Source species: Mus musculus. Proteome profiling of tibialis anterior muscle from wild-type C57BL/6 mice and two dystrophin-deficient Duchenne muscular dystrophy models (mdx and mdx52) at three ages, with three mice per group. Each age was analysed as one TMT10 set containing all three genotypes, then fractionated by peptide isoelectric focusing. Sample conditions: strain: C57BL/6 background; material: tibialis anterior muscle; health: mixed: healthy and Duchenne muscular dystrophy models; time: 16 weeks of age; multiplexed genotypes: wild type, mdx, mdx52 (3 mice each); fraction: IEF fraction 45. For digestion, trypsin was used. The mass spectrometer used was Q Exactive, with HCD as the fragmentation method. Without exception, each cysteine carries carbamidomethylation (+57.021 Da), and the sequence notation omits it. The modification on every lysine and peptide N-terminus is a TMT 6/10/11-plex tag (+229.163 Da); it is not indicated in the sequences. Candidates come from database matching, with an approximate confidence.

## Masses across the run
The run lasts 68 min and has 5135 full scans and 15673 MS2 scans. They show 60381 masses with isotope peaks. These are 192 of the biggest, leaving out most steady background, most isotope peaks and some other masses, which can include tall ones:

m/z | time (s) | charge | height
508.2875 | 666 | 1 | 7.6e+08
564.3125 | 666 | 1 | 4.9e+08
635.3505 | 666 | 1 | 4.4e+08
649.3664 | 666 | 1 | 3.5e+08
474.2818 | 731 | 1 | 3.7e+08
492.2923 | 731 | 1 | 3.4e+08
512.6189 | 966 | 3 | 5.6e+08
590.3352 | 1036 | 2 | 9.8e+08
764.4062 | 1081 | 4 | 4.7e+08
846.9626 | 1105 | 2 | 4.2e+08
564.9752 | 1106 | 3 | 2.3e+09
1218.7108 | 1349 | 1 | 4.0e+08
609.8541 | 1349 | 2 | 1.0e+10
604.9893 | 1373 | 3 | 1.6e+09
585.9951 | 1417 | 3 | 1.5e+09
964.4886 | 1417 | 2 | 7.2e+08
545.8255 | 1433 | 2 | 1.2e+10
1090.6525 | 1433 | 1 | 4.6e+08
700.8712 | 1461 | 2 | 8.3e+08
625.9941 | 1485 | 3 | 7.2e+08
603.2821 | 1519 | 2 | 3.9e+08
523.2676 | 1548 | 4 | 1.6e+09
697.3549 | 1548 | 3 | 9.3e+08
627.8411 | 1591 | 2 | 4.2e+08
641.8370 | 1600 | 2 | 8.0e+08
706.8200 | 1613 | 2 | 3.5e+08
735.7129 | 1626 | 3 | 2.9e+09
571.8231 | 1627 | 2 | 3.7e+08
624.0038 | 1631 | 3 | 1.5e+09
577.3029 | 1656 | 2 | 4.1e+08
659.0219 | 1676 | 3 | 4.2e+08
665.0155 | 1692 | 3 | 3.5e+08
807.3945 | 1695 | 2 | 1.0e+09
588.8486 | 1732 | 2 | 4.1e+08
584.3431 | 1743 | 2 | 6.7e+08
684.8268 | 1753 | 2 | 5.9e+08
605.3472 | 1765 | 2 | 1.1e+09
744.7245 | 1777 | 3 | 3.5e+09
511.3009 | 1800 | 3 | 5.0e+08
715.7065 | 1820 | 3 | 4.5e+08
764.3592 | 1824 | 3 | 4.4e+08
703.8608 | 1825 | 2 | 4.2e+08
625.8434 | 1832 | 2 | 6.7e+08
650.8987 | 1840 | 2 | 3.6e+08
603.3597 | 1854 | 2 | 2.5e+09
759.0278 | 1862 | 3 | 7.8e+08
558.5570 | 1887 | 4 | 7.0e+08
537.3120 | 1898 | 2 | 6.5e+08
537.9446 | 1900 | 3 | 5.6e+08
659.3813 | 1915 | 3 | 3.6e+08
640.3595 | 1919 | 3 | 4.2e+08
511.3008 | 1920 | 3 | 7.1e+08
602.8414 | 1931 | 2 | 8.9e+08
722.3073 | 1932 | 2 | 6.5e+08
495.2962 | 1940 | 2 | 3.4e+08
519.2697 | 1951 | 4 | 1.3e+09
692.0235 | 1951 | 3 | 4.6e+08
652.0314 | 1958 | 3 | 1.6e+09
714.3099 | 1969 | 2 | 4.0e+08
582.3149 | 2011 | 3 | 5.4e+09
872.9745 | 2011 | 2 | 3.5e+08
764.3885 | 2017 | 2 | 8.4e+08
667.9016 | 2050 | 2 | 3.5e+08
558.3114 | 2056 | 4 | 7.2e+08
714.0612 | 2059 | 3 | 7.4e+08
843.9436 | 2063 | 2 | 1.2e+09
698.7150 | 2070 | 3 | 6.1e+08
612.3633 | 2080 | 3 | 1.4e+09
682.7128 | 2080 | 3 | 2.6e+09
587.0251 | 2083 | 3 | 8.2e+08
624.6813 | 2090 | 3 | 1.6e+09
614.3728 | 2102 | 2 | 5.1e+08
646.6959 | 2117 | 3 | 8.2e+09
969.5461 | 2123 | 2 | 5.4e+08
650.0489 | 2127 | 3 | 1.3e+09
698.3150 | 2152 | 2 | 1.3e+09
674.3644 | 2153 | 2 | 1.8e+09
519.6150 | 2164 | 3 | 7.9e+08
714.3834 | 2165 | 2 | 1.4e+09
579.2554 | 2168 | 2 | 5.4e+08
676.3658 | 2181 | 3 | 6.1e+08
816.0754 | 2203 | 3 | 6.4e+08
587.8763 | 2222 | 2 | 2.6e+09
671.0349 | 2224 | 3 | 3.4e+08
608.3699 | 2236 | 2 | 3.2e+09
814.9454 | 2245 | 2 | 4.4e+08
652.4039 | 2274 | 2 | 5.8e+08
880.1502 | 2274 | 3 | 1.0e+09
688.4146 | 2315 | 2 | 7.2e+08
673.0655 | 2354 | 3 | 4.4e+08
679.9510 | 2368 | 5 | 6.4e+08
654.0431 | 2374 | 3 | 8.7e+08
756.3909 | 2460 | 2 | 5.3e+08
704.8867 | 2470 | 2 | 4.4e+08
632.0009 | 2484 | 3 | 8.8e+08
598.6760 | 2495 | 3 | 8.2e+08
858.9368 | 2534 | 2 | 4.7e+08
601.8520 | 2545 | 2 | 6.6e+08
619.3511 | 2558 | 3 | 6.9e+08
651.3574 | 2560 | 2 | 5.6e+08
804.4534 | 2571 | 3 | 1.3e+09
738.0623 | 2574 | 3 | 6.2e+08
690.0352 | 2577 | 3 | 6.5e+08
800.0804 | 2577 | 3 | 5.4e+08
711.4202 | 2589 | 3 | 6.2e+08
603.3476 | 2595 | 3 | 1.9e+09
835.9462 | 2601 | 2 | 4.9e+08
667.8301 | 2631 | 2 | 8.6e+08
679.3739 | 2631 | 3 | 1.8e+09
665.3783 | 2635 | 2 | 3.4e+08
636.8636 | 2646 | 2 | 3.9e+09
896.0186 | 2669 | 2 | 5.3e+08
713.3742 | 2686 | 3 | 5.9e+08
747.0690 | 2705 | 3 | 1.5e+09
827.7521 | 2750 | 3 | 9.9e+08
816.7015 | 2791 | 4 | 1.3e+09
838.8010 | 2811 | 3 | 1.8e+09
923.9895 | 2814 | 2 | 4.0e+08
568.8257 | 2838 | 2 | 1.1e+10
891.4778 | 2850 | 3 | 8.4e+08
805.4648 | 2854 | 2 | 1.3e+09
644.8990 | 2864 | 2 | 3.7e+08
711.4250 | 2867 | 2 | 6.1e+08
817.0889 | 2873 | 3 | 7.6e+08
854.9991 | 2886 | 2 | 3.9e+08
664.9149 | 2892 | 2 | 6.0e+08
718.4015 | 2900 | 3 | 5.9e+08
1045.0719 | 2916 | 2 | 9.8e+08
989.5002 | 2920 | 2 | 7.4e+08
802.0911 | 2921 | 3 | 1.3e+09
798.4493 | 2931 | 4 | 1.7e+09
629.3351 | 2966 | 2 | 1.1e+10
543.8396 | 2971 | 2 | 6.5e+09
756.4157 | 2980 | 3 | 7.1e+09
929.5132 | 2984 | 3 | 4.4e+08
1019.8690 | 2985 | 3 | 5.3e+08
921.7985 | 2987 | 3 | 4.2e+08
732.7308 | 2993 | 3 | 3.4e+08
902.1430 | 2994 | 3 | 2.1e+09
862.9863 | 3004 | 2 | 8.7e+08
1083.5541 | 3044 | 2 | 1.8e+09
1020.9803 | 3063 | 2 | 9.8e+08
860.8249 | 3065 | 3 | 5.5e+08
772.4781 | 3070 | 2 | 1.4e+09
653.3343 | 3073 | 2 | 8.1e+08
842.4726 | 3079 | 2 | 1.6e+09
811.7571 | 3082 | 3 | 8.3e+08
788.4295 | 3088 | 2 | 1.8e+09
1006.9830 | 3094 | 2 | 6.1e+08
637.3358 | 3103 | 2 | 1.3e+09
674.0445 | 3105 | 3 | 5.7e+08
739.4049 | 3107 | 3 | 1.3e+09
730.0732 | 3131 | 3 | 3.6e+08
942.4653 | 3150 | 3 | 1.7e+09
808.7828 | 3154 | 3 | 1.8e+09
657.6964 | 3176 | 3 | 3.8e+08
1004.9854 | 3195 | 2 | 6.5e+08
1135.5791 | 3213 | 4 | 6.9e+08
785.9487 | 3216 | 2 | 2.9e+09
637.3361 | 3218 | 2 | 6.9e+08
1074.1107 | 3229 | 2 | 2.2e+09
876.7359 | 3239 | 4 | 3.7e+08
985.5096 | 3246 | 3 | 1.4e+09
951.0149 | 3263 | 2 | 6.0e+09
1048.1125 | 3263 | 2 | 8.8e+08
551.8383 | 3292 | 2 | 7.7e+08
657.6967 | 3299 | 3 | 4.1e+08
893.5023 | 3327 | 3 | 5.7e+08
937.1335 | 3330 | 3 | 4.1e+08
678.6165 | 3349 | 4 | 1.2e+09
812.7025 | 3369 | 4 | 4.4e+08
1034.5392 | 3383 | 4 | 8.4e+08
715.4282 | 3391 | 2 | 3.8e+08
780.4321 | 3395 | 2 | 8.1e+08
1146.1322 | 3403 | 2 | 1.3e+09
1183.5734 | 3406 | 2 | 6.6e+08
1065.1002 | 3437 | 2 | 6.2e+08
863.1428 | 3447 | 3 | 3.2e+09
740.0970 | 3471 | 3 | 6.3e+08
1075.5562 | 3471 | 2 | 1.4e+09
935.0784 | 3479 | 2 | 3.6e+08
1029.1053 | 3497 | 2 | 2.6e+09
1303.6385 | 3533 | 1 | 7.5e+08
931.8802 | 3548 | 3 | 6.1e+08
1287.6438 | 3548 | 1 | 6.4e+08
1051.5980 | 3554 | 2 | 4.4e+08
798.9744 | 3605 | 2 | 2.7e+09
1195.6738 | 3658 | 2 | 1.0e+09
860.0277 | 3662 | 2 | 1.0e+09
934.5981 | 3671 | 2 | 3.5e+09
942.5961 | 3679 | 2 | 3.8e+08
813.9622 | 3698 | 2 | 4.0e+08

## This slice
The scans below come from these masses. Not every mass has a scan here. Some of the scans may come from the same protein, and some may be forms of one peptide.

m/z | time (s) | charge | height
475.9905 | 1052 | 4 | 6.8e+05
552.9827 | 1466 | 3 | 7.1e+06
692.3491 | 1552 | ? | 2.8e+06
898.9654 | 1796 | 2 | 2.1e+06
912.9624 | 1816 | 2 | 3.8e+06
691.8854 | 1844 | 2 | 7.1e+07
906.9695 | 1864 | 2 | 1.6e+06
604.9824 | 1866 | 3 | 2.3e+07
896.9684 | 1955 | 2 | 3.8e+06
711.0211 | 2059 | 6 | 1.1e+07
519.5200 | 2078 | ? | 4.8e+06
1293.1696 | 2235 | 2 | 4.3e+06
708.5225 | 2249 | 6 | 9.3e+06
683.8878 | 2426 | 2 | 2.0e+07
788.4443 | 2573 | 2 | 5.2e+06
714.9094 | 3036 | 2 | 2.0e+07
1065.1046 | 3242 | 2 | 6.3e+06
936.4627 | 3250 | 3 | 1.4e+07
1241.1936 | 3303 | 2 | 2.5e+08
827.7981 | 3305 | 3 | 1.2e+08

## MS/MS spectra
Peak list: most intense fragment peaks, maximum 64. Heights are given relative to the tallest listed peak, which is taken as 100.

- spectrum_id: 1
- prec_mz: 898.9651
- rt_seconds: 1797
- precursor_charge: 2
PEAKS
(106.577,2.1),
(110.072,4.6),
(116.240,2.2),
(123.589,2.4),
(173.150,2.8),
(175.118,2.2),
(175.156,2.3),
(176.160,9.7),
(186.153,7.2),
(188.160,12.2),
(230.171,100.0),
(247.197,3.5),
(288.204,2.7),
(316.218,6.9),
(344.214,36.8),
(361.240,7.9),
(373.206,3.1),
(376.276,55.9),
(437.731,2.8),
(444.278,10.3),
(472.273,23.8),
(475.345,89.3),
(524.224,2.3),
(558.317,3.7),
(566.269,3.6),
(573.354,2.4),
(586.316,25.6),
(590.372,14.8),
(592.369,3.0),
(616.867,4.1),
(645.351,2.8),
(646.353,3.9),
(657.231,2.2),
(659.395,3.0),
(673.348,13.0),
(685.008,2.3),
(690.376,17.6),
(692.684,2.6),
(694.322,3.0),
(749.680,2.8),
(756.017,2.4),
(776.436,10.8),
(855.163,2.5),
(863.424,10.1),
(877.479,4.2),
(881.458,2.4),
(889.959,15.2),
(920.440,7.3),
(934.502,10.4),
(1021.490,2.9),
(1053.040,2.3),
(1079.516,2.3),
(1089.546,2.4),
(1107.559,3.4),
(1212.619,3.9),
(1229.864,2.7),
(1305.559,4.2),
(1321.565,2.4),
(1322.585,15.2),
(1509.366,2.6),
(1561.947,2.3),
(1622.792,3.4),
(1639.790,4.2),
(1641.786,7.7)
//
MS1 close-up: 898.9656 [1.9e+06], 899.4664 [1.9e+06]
Peak identities: intact tag = 230.171, a1 = 316.218, b1 = 344.214, y1 = 376.276, a2 = 444.278, b2 = 472.273, y2 = 475.345, a3 = 558.317, b3 = 586.316, y3 = 590.372, a4 = 645.351, b4 = 673.348, y5 = 776.436, b5 = 863.424, y6 = 877.479, p-H2O 2+ = 889.959, b6 = 920.440, y7 = 934.502, b7 = 1021.490, y8-NH3 = 1107.559, b10-NH3 = 1305.559, b10 = 1322.585
Interpretation: NQNSW(kyn)GTGEDVK 0.90
From: Lamin-B1 (Lmnb1, P14733)

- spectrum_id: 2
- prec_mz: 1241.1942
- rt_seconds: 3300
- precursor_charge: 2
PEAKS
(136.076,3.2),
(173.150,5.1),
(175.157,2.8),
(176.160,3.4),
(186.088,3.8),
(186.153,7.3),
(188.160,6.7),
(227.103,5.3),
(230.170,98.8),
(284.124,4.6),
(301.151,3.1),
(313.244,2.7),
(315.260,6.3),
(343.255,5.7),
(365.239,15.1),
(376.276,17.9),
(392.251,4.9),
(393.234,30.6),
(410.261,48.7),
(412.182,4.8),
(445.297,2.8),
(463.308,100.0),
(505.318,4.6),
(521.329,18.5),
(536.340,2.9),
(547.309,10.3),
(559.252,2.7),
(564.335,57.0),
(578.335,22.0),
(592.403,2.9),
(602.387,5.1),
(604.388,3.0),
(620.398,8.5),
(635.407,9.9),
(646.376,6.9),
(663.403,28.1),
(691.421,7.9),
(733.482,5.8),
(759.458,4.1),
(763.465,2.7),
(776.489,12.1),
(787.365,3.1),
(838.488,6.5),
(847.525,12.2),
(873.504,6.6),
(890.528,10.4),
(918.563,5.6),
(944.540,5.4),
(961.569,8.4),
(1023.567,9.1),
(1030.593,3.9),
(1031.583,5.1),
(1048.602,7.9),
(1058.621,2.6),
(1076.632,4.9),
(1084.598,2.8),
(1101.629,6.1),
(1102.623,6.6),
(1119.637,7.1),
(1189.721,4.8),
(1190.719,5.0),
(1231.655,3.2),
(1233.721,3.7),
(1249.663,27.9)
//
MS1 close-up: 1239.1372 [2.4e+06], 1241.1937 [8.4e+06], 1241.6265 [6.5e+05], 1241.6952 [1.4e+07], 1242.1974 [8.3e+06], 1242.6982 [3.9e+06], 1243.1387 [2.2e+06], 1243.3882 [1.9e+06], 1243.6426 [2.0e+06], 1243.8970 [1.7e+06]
Peak identities: immonium Y = 136.076, internal NA = 186.088, internal PE = 227.103, intact tag = 230.170, internal PEG = 284.124, a1 = 365.239, y1 = 376.276, b1 = 393.234, internal PEGQ = 412.182, y2-H2O = 445.297, y2 = 463.308, internal PEGQF = 559.252, y3 = 578.335, a3 = 635.407, b3-NH3 = 646.376, b3 = 663.403, y4 = 691.421, b4-NH3 = 759.458, b4 = 776.489, y5 = 838.488, b5-NH3 = 873.504, b5 = 890.528, b6-NH3 = 944.540, b6 = 961.569, y7 = 1023.567, b7-H2O = 1030.593, b7-NH3 = 1031.583, b7 = 1048.602, b8-H2O = 1101.629, b8-H2O isotope = 1102.623, b8 = 1119.637, y9-H2O = 1231.655, y9 = 1249.663
Interpretation: YR(cit)ILNASAIPEGQFIDSK 0.85
From: a variant or close relative of Myosin-4 (Myh4, Q5SX39)

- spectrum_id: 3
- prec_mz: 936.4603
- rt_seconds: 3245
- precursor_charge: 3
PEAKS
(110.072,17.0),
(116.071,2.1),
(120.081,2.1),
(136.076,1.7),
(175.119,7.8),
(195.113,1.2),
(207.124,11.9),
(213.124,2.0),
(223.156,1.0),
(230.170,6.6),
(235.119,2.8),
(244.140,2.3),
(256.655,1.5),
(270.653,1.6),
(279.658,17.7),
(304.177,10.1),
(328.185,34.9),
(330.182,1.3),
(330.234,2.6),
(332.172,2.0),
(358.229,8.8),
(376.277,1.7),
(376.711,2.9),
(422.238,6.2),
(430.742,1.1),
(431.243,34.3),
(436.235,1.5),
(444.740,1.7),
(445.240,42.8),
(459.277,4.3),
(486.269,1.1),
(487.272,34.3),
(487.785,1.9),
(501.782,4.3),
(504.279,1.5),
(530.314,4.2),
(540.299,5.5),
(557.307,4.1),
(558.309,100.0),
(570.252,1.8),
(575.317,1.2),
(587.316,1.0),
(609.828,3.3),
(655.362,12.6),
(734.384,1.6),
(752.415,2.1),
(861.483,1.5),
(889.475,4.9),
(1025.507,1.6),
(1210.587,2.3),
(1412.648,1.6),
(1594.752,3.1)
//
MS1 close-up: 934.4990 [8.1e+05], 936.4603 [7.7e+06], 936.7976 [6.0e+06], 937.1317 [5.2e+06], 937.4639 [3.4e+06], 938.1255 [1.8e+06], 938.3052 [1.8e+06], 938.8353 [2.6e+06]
Peak identities: immonium H = 110.072, immonium F = 120.081, immonium Y = 136.076, y1 = 175.119, internal PP = 195.113, internal PH-CO = 207.124, intact tag = 230.170, internal PH = 235.119, internal IFS(-h2o) = 330.182, a1 = 330.234, internal PPH = 332.172, b1 = 358.229, b6-H2O 2+ = 436.235, b6 2+ = 445.240, a2 = 459.277, y4-H2O = 486.269, b2 = 487.272, b7 2+ = 501.782, y4 = 504.279, a3 = 530.314, b3-H2O = 540.299, b3 = 558.309, b8 2+ = 575.317, y5-CH4SO = 587.316, b9 2+ = 609.828, b4 = 655.362, y6-CH4SO = 734.384, b5 = 752.415, a6 = 861.483, b6 = 889.475, y8-CH4SO = 1025.507, y10-CH4SO = 1210.587, y12-CH4SO = 1412.648, y14-CH4SO = 1594.752
Interpretation: QEAPPHIFS(-h2o)ISDNAYQFM(ox)LTDR 0.55 / QEAPPHIFSISD(-h2o)NAYQFM(ox)LTDR 0.20 / QEAPPHIFSISDNAYQFM(ox)LTD(-h2o)R 0.05 / QEAPPHIFSIS(-h2o)DNAYQFM(ox)LTDR 0.05
These differ only in where the modification sits.
From: Myosin-4 (Myh4, Q5SX39) (or a close relative)

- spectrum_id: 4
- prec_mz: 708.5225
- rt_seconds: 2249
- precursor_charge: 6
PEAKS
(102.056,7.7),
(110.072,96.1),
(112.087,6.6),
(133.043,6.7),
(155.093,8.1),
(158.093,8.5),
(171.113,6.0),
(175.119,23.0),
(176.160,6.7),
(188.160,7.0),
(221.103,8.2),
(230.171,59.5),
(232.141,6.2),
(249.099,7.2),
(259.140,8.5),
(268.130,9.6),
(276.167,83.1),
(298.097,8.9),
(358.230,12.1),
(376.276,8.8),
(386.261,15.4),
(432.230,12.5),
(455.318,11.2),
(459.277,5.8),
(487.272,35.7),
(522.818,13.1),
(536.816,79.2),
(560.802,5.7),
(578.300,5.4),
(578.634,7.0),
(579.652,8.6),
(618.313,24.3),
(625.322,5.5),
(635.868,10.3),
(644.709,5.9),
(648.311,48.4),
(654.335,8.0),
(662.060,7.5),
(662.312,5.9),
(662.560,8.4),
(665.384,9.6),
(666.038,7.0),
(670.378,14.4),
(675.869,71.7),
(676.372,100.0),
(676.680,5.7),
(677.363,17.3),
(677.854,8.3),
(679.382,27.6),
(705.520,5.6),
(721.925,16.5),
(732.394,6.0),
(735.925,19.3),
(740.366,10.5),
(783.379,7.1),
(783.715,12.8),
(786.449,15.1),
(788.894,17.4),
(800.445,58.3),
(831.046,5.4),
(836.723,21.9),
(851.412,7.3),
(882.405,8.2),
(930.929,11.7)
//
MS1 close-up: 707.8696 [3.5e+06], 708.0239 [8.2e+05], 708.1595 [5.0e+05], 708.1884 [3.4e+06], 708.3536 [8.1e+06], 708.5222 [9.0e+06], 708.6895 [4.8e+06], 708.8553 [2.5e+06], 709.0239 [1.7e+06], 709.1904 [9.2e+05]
Peak identities: immonium E = 102.056, immonium H = 110.072, immonium R-NH3 = 112.087, immonium C(cam) = 133.043, y1-NH3 = 158.093, y1 = 175.119, intact tag = 230.171, y2-NH3 = 259.140, y2 = 276.167, internal HC = 298.097, b1 = 358.230, internal PK = 455.318, a2 = 459.277, b2 = 487.272, b5 2+ = 536.816, y7 2+ = 560.802, y12 3+ = 578.300, y12 3+ isotope = 578.634, b11 3+ = 579.652, b3 = 618.313, y8 2+ = 625.322, b7 2+ = 635.868, y5 = 648.311, y14 3+ = 654.335, b8-H2O 2+ = 670.378, b8 2+ = 679.382, b9 2+ = 735.925, y10 2+ = 740.366, y17 3+ = 783.379, y17 3+ isotope = 783.715, y11 2+ = 788.894, b10 2+ = 800.445, y18 3+ = 836.723, y19 3+ = 882.405
Interpretation: QEMPKPTSLEHCEEEVERPTEEKDGWETR picked at isotope +2 0.99
From: Cardiomyopathy-associated protein 5 (Cmya5, Q70KF4)

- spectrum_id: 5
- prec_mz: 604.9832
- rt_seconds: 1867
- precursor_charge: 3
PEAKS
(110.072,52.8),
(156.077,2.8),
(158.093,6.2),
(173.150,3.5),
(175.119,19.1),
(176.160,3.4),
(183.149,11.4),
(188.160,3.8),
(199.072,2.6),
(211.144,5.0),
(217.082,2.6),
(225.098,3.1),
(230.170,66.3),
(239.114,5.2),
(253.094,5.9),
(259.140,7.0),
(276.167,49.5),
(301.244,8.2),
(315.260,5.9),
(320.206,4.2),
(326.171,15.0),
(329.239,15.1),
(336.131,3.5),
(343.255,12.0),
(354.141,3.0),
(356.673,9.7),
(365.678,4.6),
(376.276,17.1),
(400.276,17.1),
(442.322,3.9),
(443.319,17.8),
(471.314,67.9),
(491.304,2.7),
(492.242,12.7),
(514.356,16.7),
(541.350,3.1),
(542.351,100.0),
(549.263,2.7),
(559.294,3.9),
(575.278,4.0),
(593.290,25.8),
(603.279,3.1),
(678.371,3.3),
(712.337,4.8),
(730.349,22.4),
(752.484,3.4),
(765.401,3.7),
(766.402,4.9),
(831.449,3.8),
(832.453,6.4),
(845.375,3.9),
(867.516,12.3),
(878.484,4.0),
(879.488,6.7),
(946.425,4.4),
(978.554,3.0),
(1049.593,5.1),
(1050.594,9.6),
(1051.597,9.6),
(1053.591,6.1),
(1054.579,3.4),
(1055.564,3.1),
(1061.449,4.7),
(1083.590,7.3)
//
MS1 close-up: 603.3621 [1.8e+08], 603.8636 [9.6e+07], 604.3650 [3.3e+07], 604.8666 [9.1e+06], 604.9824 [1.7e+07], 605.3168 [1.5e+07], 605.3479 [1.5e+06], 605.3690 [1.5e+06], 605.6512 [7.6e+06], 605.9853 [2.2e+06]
Peak identities: immonium H = 110.072, y1-NH3 = 158.093, y1 = 175.119, internal PL-CO = 183.149, internal DT-H2O = 199.072, internal PL = 211.144, internal DT = 217.082, internal DH-CO = 225.098, intact tag = 230.170, internal HT = 239.114, internal DH = 253.094, y2-NH3 = 259.140, y2 = 276.167, a1 = 315.260, internal PLD = 326.171, internal TDH-H2O = 336.131, b1 = 343.255, internal TDH = 354.141, y6-H2O 2+ = 356.673, y6 2+ = 365.678, b2 = 400.276, a3 = 443.319, b3 = 471.314, y4 = 492.242, a4 = 514.356, b4 = 542.351, y5-H2O = 575.278, y5 = 593.290, y6-H2O = 712.337, y6 = 730.349, b6 = 752.484, y7 = 845.375, b7 = 867.516, y8 = 946.425, y9 = 1061.449, b9 = 1083.590
Interpretation: LGAAPLDTDHTSETR 0.99
From: a variant or close relative of Cardiomyopathy-associated protein 5 (Cmya5, Q70KF4)

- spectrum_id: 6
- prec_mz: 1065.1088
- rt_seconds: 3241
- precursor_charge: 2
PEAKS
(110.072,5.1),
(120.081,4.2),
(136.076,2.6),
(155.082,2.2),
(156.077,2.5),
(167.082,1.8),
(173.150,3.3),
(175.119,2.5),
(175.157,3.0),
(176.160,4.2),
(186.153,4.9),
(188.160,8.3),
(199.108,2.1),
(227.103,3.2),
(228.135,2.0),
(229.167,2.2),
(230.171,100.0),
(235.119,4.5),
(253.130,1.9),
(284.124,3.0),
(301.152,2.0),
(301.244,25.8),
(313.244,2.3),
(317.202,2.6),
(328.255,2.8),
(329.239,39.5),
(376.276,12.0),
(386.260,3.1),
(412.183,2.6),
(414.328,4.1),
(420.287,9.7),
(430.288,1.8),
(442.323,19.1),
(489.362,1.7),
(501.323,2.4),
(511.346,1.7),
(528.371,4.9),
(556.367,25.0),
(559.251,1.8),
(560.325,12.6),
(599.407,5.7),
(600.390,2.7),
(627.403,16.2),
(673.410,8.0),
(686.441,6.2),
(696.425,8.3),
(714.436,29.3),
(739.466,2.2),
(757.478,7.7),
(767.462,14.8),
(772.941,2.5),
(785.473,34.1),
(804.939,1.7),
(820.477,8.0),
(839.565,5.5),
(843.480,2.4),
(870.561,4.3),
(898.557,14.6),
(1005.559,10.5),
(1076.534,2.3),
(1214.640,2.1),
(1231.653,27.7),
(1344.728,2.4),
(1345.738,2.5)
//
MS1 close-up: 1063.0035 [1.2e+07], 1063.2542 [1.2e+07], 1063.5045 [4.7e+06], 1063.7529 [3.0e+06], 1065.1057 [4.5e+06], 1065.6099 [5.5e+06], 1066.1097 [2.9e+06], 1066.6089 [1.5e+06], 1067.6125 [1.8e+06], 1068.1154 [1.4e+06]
Peak identities: immonium F = 120.081, internal PE-CO = 199.108, internal PE = 227.103, internal LN = 228.135, intact tag = 230.171, internal PEG = 284.124, a1 = 301.244, b1 = 329.239, y1 = 376.276, internal PEGQ = 412.183, a2 = 414.328, b2 = 442.323, a3 = 528.371, b3 = 556.367, internal PEGQF = 559.251, y3 = 560.325, a4 = 599.407, b4 = 627.403, y4 = 673.410, a5 = 686.441, b5-H2O = 696.425, b5 = 714.436, a6 = 757.478, b6-H2O = 767.462, b6 = 785.473, y5 = 820.477, a7 = 870.561, b7 = 898.557, y7 = 1005.559, y9 = 1231.653, y10 = 1344.728, y10 isotope = 1345.738
Interpretation: VLNASAIPEGQFID(-h2o)SK 0.65 / VLNASAIPEGQFIDS(-h2o)K 0.20
These differ only in where the modification sits.
From: Myosin-4 (Myh4, Q5SX39) (or a close relative)

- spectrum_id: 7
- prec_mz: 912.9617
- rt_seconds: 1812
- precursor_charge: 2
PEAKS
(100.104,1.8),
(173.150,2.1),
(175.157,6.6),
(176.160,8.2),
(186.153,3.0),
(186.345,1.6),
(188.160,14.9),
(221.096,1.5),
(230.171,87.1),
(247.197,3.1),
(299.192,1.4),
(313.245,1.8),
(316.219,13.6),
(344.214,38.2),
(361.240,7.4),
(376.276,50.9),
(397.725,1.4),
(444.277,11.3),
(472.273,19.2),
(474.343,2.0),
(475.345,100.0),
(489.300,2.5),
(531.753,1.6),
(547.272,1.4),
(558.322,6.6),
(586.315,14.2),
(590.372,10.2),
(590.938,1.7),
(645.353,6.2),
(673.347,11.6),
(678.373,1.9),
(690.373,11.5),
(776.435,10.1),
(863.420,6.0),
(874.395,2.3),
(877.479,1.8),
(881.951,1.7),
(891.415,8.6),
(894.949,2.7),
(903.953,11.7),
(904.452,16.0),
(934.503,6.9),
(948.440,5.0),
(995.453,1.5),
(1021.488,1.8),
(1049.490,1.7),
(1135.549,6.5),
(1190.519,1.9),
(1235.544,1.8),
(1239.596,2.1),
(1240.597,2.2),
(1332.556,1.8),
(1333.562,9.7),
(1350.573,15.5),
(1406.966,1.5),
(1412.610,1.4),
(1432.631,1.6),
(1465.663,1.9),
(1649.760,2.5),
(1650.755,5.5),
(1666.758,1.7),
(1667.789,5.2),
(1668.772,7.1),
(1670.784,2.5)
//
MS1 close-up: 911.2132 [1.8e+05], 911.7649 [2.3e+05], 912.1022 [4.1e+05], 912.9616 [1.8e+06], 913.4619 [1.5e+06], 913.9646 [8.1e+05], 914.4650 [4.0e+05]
Against scan 1, the neutral mass is about 27.99 Da heavier. Shared peaks include that scan's b3, b4, y1, y2, y3, y5, y6 and y7. Moved by the same mass: that scan's b5 to 891.415, b6 to 948.440, b7 to 1049.490, b10 to 1350.573.
Peak identities: intact tag = 230.171, a1 = 316.219, b1 = 344.214, y1 = 376.276, a2 = 444.277, b2 = 472.273, y2 = 475.345, a3 = 558.322, b3 = 586.315, y3 = 590.372, a4 = 645.353, b4 = 673.347, y5 = 776.435, a5 = 863.420, b5-NH3 = 874.395, y6 = 877.479, b5 = 891.415, p-H2O 2+ = 903.953, p-NH3 2+ = 904.452, y7 = 934.503, b6 = 948.440, a7 = 1021.488, b7 = 1049.490, y8-NH3 = 1135.549, b9 = 1235.544, y9 = 1239.596, y9 isotope = 1240.597, b10-H2O = 1332.556, b10-NH3 = 1333.562, b10 = 1350.573, b11-NH3 = 1432.631
Interpretation: NQNSW(diox)GTGEDVK 0.90
From: Lamin-B1 (Lmnb1, P14733)

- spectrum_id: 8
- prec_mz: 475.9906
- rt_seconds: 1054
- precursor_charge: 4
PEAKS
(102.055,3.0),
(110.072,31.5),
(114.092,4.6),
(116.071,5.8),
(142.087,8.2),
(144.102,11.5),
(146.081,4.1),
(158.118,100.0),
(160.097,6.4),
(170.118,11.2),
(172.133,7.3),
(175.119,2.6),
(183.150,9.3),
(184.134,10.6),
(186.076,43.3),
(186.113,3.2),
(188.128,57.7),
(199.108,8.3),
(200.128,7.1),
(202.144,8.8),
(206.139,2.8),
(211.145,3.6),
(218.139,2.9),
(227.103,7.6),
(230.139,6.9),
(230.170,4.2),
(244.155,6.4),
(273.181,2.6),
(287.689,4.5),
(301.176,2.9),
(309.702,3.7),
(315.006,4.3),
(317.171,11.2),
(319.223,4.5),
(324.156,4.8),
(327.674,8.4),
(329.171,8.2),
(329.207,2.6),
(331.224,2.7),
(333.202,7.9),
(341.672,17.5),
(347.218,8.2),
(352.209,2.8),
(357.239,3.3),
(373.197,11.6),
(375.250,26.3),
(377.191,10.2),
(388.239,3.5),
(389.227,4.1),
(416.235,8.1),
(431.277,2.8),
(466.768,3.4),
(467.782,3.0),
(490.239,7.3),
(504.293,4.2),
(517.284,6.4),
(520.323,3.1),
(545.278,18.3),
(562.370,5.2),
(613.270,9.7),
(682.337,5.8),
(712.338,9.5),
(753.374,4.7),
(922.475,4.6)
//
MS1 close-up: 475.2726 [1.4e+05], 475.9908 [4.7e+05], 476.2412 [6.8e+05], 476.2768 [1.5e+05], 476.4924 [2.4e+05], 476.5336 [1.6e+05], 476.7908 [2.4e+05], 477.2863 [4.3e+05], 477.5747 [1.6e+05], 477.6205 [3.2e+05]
Peak identities: immonium E = 102.055, immonium H = 110.072, intact tag = 230.170, internal PEP = 324.156, b4 2+ = 341.672, b5 2+ = 377.191, a2 = 388.239, b2 = 416.235, b7 2+ = 490.239, a3 = 517.284, b3 = 545.278, y5 = 613.270, b4 = 682.337, y6 = 712.338, b5 = 753.374, y8 = 922.475
Interpretation: GEEHAPEPIVHRDEG 0.99
From: a variant or close relative of Cardiomyopathy-associated protein 5 (Cmya5, Q70KF4)

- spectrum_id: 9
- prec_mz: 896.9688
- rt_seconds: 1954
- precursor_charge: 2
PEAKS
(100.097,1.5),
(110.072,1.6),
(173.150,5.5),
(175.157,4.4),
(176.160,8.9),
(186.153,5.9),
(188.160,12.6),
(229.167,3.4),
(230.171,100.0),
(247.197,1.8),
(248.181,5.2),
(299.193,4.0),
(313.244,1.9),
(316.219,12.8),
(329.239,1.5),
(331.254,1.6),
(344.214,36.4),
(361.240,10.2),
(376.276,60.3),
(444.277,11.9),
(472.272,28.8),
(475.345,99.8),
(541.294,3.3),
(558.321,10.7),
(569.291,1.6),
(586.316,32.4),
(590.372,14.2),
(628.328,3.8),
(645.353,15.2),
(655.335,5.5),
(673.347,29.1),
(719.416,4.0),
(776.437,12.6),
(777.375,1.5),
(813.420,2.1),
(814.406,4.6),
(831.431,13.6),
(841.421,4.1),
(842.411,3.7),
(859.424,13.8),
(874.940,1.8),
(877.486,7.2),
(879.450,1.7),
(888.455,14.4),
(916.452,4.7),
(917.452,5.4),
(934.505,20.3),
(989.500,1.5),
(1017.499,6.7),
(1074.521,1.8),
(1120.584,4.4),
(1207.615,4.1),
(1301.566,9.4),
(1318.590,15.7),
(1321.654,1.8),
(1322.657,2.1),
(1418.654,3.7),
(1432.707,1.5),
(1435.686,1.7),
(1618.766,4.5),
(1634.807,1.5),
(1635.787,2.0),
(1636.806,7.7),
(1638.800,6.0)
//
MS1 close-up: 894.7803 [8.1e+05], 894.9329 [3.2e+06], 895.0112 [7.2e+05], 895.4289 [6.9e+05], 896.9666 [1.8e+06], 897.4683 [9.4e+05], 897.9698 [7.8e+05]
Compared with scan 1, this peptide measures about 3.99 Da lighter. Shared peaks include that scan's b3, b4, y1, y2, y3, y5, y6 and y7. Shifted by that mass: scan 1's b5 to 859.424, b6 to 916.452, b7 to 1017.499, b10 to 1318.590.
Peak identities: intact tag = 230.171, a1 = 316.219, b1 = 344.214, y1 = 376.276, a2 = 444.277, b2 = 472.272, y2 = 475.345, a3 = 558.321, b3-NH3 = 569.291, b3 = 586.316, y3 = 590.372, a4 = 645.353, b4-H2O = 655.335, b4 = 673.347, y4 = 719.416, y5 = 776.437, a5 = 831.431, b5-H2O = 841.421, b5 = 859.424, y6 = 877.486, p-NH3 2+ = 888.455, b6 = 916.452, b6 isotope = 917.452, y7 = 934.505, a7 = 989.500, b7 = 1017.499, b8 = 1074.521, y8 = 1120.584, y9 = 1207.615, b10-NH3 = 1301.566, b10 = 1318.590, y10 = 1321.654, y10 isotope = 1322.657
Interpretation: NQNSWGTGEDVK 0.99
From: Lamin-B1 (Lmnb1, P14733)

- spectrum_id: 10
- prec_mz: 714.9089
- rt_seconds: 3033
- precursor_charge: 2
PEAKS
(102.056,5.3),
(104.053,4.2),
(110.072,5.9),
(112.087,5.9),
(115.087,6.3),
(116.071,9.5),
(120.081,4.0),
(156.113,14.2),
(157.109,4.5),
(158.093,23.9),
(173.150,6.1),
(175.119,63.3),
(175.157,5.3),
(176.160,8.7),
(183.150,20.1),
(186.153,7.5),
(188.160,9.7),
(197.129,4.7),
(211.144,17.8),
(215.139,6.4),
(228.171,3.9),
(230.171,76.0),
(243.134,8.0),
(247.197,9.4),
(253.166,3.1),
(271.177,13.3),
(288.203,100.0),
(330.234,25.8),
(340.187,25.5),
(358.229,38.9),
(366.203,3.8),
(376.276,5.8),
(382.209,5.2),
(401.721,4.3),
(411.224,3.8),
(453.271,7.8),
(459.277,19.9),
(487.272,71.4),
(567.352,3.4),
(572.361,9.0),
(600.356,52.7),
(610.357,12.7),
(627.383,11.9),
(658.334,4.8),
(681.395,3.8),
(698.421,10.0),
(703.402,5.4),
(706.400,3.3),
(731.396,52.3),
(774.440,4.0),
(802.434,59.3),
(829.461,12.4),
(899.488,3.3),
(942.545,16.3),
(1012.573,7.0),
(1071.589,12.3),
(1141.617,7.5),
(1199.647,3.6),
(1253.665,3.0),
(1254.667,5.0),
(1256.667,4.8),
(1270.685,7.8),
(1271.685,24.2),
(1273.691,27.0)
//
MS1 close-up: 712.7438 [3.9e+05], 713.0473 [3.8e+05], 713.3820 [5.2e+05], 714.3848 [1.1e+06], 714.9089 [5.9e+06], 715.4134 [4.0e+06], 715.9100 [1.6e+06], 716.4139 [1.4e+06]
Peak identities: immonium E = 102.056, immonium M = 104.053, immonium R-NH3 = 112.087, y1-H2O = 157.109, y1-NH3 = 158.093, y1 = 175.119, internal PL-CO = 183.150, internal PL = 211.144, internal EI-CO = 215.139, intact tag = 230.171, internal EI = 243.134, y2-NH3 = 271.177, y2 = 288.203, a1 = 330.234, internal PLE = 340.187, b1 = 358.229, internal APLE = 411.224, internal PLEL = 453.271, a2 = 459.277, b2 = 487.272, a3 = 572.361, b3 = 600.356, y5-NH3 = 610.357, y5 = 627.383, y6-NH3 = 681.395, y6 = 698.421, a4 = 703.402, p-NH3 2+ = 706.400, b4 = 731.396, a5 = 774.440, b5 = 802.434, y7 = 829.461, b6 = 899.488, y8 = 942.545, b7 = 1012.573, y9 = 1071.589, b8 = 1141.617
Interpretation: QEIMAPLELR 0.99
From: Cardiomyopathy-associated protein 5 (Cmya5, Q70KF4)

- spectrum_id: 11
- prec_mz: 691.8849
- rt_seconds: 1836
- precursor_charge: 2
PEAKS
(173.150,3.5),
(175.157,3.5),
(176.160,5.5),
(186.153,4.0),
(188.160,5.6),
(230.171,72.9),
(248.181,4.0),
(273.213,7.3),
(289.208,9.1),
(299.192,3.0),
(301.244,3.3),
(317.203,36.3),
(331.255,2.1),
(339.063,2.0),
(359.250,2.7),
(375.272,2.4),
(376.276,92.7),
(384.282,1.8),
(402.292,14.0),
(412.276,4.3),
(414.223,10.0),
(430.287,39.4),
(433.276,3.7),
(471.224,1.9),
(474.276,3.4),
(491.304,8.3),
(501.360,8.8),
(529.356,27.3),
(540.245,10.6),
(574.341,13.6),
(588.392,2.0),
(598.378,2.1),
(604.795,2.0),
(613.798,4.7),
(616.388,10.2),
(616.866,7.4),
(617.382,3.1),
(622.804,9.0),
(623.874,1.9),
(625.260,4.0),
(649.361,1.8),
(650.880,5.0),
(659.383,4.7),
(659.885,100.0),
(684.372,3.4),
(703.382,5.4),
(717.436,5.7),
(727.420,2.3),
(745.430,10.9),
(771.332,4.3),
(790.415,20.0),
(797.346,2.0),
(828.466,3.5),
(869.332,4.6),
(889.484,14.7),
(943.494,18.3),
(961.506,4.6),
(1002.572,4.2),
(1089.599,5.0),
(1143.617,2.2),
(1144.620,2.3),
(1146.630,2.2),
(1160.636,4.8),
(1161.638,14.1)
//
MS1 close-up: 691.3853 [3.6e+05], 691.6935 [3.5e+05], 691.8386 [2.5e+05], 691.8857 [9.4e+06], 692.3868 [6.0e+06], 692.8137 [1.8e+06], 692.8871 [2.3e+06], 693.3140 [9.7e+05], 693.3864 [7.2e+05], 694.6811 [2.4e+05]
Peak identities: intact tag = 230.171, a1 = 289.208, b1 = 317.203, y1-NH3 = 359.250, y1 = 376.276, a2 = 402.292, b2-H2O = 412.276, b2 = 430.287, y2-NH3 = 474.276, y2 = 491.304, a3 = 501.360, b3 = 529.356, y3-CH4SO = 574.341, a4 = 588.392, b4-H2O = 598.378, b4 = 616.388, p-CH4SO 2+ = 659.885, y4-CH4SO = 703.382, a5 = 717.436, b5-H2O = 727.420, b5 = 745.430, y5-CH4SO = 790.415, b6-CH4SO = 828.466, y6-CH4SO = 889.484, b7-CH4SO = 943.494, y7-CH4SO = 1002.572
Interpretation: SLVSEM(ox)DK 0.99
From: Cardiomyopathy-associated protein 5 (Cmya5, Q70KF4)

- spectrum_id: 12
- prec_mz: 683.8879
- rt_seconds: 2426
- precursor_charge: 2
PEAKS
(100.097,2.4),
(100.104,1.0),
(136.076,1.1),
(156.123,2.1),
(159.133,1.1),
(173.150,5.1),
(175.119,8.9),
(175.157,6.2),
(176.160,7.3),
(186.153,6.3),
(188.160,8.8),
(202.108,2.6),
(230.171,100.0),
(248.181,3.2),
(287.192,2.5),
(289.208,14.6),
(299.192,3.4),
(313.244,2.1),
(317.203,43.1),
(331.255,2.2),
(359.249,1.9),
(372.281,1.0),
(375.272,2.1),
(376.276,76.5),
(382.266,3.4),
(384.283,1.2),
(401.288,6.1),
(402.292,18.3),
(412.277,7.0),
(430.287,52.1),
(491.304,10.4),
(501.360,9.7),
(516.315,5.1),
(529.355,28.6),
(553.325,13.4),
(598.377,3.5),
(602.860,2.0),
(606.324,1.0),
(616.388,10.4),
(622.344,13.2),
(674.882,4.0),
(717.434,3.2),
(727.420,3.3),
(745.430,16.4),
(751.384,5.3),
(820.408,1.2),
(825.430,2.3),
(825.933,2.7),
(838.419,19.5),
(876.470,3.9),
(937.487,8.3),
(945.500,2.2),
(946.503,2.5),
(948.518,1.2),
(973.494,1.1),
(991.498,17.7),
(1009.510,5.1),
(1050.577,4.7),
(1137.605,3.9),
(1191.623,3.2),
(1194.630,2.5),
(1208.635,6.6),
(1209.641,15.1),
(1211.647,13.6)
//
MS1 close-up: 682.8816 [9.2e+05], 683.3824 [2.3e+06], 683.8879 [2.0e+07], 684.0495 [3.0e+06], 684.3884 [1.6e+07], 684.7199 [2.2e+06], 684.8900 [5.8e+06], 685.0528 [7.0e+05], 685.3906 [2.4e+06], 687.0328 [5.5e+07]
Against scan 11, the neutral mass is about 15.99 Da lighter. The peaks in common include that scan's b1, b2, b3, b4, b5, y1 and y2.
Peak identities: intact tag = 230.171, a1 = 289.208, b1 = 317.203, y1-NH3 = 359.249, y1 = 376.276, a2 = 402.292, b2-H2O = 412.277, b2 = 430.287, y2 = 491.304, a3 = 501.360, b3 = 529.355, b4-H2O = 598.377, b4 = 616.388, y3 = 622.344, p-H2O 2+ = 674.882, a5 = 717.434, b5-H2O = 727.420, b5 = 745.430, y4 = 751.384, y5-H2O = 820.408, y5 = 838.419, b6 = 876.470, y6 = 937.487, b7-H2O = 973.494, b7 = 991.498, y7 = 1050.577
Interpretation: SLVSEMDK 0.99
From: Cardiomyopathy-associated protein 5 (Cmya5, Q70KF4)

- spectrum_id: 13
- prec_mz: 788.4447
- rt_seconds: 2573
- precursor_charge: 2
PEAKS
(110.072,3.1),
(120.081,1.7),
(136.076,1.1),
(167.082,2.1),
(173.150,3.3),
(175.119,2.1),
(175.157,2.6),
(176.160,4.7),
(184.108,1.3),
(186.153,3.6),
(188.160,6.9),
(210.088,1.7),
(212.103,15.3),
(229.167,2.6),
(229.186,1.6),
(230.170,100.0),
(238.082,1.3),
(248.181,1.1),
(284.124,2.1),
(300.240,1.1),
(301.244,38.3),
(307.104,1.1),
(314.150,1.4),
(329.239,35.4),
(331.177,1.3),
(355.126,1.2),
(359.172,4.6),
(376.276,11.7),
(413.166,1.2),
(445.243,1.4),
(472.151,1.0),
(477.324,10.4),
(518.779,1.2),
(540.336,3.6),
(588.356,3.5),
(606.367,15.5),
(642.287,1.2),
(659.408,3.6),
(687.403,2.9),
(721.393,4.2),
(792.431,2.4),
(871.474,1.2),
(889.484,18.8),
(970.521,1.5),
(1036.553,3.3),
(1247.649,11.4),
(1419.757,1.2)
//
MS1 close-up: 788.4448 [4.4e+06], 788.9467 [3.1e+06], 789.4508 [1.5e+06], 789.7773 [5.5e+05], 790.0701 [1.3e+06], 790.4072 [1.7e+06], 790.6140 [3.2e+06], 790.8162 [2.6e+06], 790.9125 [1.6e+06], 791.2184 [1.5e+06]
Peak identities: immonium F = 120.081, internal PN-CO = 184.108, internal PN = 212.103, intact tag = 230.170, internal PAD = 284.124, a1 = 301.244, b1 = 329.239, internal PNF = 359.172, y1 = 376.276, internal PADE = 413.166, y6 2+ = 445.243, y2 = 477.324, y7 2+ = 518.779, b3 = 540.336, y3-H2O = 588.356, y3 = 606.367, internal PNFPAD = 642.287, a4 = 659.408, b4 = 687.403, y4 = 721.393, y5 = 792.431, y6-H2O = 871.474, y6 = 889.484, b7 = 970.521, y7 = 1036.553, y9 = 1247.649
Interpretation: VPNFPADETK 0.99
From: Glutamine--tRNA ligase (Qars1, Q8BML9)

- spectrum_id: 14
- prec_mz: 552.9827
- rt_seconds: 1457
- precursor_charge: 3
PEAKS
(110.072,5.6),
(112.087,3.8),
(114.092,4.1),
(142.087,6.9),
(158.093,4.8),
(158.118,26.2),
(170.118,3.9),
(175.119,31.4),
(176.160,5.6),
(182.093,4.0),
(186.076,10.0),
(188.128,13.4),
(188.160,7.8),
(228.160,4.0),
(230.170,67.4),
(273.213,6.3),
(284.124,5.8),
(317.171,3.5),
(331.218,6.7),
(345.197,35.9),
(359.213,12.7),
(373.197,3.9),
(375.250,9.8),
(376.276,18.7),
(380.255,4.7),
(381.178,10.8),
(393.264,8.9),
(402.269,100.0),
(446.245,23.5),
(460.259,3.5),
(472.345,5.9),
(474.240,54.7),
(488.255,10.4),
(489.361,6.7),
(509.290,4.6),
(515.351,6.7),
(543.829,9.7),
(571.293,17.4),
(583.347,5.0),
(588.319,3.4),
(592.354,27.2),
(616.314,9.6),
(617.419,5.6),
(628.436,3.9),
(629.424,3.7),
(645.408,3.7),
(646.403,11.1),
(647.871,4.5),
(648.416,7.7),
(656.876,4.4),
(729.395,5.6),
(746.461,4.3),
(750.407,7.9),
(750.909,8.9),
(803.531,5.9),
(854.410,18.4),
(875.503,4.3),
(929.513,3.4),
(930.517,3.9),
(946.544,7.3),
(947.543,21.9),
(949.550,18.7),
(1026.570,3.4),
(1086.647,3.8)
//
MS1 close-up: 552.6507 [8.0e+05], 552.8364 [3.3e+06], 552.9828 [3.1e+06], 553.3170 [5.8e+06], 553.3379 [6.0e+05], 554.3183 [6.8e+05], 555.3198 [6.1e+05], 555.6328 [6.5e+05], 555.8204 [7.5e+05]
Peak identities: immonium R-NH3 = 112.087, y1-NH3 = 158.093, y1 = 175.119, intact tag = 230.170, internal PAD = 284.124, b1 = 345.197, internal PPAD = 381.178, y5-H2O 2+ = 393.264, y5 2+ = 402.269, a2 = 446.245, b2 = 474.240, y2-NH3 = 515.351, y8 2+ = 543.829, b3 = 571.293, y9-H2O 2+ = 583.347, y9 2+ = 592.354, y3-NH3 = 628.436, y10-H2O 2+ = 647.871, y10 2+ = 656.876, y5 = 803.531, b6 = 854.410, y8 = 1086.647
Interpretation: DEPPADGTLKR 0.99
From: Serine/threonine-protein phosphatase 5 (Ppp5c, Q60676)

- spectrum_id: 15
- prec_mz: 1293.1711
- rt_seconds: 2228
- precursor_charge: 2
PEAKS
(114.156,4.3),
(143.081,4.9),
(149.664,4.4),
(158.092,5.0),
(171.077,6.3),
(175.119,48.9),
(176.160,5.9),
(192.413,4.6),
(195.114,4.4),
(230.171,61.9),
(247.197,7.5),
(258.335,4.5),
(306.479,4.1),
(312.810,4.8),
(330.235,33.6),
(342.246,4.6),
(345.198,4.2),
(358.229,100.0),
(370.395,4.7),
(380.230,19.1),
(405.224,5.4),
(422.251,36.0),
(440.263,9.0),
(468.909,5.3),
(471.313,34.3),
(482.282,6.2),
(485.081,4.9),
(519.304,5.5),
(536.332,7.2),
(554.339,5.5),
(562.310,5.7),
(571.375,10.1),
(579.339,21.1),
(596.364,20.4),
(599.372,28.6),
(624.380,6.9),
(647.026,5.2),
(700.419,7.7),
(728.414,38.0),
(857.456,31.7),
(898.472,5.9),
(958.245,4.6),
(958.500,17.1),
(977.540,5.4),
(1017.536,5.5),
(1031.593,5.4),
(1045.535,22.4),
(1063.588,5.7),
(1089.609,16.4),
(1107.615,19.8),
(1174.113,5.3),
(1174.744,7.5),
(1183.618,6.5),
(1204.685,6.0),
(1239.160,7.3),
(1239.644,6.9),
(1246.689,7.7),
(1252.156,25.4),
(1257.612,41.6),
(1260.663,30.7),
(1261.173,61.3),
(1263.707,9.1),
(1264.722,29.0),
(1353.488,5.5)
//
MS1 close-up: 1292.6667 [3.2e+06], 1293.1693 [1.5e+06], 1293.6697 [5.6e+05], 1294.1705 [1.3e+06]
Peak identities: y1-NH3 = 158.092, y1 = 175.119, internal PP = 195.114, intact tag = 230.171, a1 = 330.235, b1 = 358.229, internal PPAR = 422.251, b2 = 471.313, y4-NH3 = 482.282, a3 = 571.375, y5-NH3 = 579.339, y5 = 596.364, b3 = 599.372, a4 = 700.419, b4 = 728.414, b5 = 857.456, b6 = 958.500, a7 = 1017.536, b7 = 1045.535, b9 = 1257.612, p-CH4SO 2+ = 1260.663, p-CH4SO 2+ isotope = 1261.173
Interpretation: QLQEETSPDGIM(ox)TEALPPARR picked at isotope +1 0.98
From: NADH dehydrogenase [ubiquinone] 1 beta subcomplex subunit 9 (Ndufb9, Q9CQJ8)

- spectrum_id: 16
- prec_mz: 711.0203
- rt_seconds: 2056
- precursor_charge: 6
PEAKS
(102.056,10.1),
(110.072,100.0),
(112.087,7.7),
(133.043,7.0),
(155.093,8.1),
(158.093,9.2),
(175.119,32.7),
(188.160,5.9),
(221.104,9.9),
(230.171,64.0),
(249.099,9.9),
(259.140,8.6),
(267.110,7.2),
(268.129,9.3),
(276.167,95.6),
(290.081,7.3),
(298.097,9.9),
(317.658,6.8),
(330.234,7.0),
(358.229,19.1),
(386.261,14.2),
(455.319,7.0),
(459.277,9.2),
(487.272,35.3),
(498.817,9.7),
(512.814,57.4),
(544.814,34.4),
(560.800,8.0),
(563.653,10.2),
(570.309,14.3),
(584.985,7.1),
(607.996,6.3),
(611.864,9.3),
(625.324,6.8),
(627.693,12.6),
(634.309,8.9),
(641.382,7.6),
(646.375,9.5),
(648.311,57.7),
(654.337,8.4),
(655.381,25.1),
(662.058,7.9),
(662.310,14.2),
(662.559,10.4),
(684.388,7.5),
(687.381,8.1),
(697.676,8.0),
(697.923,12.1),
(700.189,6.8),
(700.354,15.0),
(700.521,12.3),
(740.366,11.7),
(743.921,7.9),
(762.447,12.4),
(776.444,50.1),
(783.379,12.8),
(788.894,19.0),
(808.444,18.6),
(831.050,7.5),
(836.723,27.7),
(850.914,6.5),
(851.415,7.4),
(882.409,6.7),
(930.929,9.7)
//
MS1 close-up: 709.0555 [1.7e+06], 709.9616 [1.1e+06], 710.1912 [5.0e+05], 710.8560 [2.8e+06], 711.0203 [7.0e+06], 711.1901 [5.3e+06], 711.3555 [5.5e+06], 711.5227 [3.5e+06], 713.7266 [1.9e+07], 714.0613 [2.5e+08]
Peak identities: immonium E = 102.056, immonium H = 110.072, immonium R-NH3 = 112.087, immonium C(cam) = 133.043, y1-NH3 = 158.093, y1 = 175.119, intact tag = 230.171, internal EH-H2O = 249.099, y2-NH3 = 259.140, internal EH = 267.110, y2 = 276.167, internal CE = 290.081, internal HC = 298.097, a1 = 330.234, b1 = 358.229, internal PK = 455.319, a2 = 459.277, b2 = 487.272, b5 2+ = 544.814, y7 2+ = 560.800, b3-CH4SO = 570.309, b11 3+ = 584.985, y8 2+ = 625.324, b3 = 634.309, y5 = 648.311, y14 3+ = 654.337, b8 2+ = 687.381, p-CH4SO 6+ = 700.189, p-CH4SO 6+ isotope = 700.354, p-CH4SO 6+ 2nd isotope = 700.521, y10 2+ = 740.366, b9 2+ = 743.921, y17 3+ = 783.379, y11 2+ = 788.894, b10 2+ = 808.444, y18 3+ = 836.723, y19 3+ = 882.409
Interpretation: QEM(ox)PKPTSLEHCEEEVERPTEEKDGWETR picked at isotope +1 0.98
From: Cardiomyopathy-associated protein 5 (Cmya5, Q70KF4)

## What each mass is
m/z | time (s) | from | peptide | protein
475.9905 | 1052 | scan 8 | GEEHAPEPIVHRDEG | a variant or close relative of Cmya5
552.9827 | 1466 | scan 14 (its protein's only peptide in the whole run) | DEPPADGTLKR | Ppp5c (rests on one peptide)
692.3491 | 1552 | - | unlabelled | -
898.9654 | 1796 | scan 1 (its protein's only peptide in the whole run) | NQNSW(kyn)GTGEDVK | Lmnb1 (rests on one peptide)
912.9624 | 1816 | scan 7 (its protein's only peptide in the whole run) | NQNSW(diox)GTGEDVK | Lmnb1 (rests on one peptide)
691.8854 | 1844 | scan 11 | SLVSEM(ox)DK | Cmya5
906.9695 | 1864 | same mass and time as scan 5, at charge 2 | LGAAPLDTDHTSETR | a variant or close relative of Cmya5
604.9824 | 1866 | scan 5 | LGAAPLDTDHTSETR | a variant or close relative of Cmya5
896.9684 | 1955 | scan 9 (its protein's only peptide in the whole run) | NQNSWGTGEDVK | Lmnb1 (rests on one peptide)
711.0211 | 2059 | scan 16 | QEM(ox)PKPTSLEHCEEEVERPTEEKDGWETR picked at isotope +1 | Cmya5
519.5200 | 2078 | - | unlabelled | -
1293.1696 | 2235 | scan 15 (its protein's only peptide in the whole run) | QLQEETSPDGIM(ox)TEALPPARR picked at isotope +1 | Ndufb9 (rests on one peptide)
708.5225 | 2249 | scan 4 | QEMPKPTSLEHCEEEVERPTEEKDGWETR picked at isotope +2 | Cmya5
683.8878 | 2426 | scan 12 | SLVSEMDK | Cmya5
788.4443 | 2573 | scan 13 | VPNFPADETK | Qars1
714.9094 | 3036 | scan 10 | QEIMAPLELR | Cmya5
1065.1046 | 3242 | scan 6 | VLNASAIPEGQFID(-h2o)SK (site uncertain) | Myh4 (or a close relative)
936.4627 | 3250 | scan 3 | QEAPPHIFS(-h2o)ISDNAYQFM(ox)LTDR (site uncertain) | Myh4 (or a close relative)
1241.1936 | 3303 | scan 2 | YR(cit)ILNASAIPEGQFIDSK | a variant or close relative of Myh4
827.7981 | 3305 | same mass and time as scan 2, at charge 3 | YR(cit)ILNASAIPEGQFIDSK | a variant or close relative of Myh4

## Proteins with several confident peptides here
- Scans 2, 3 and 6: 3 peptides of Myosin-4 (Myh4, Q5SX39) or of its close relatives.
- Scans 4, 5, 8, 10, 11, 12 and 16: 5 peptides of Cardiomyopathy-associated protein 5 (Cmya5, Q70KF4) or of its close relatives.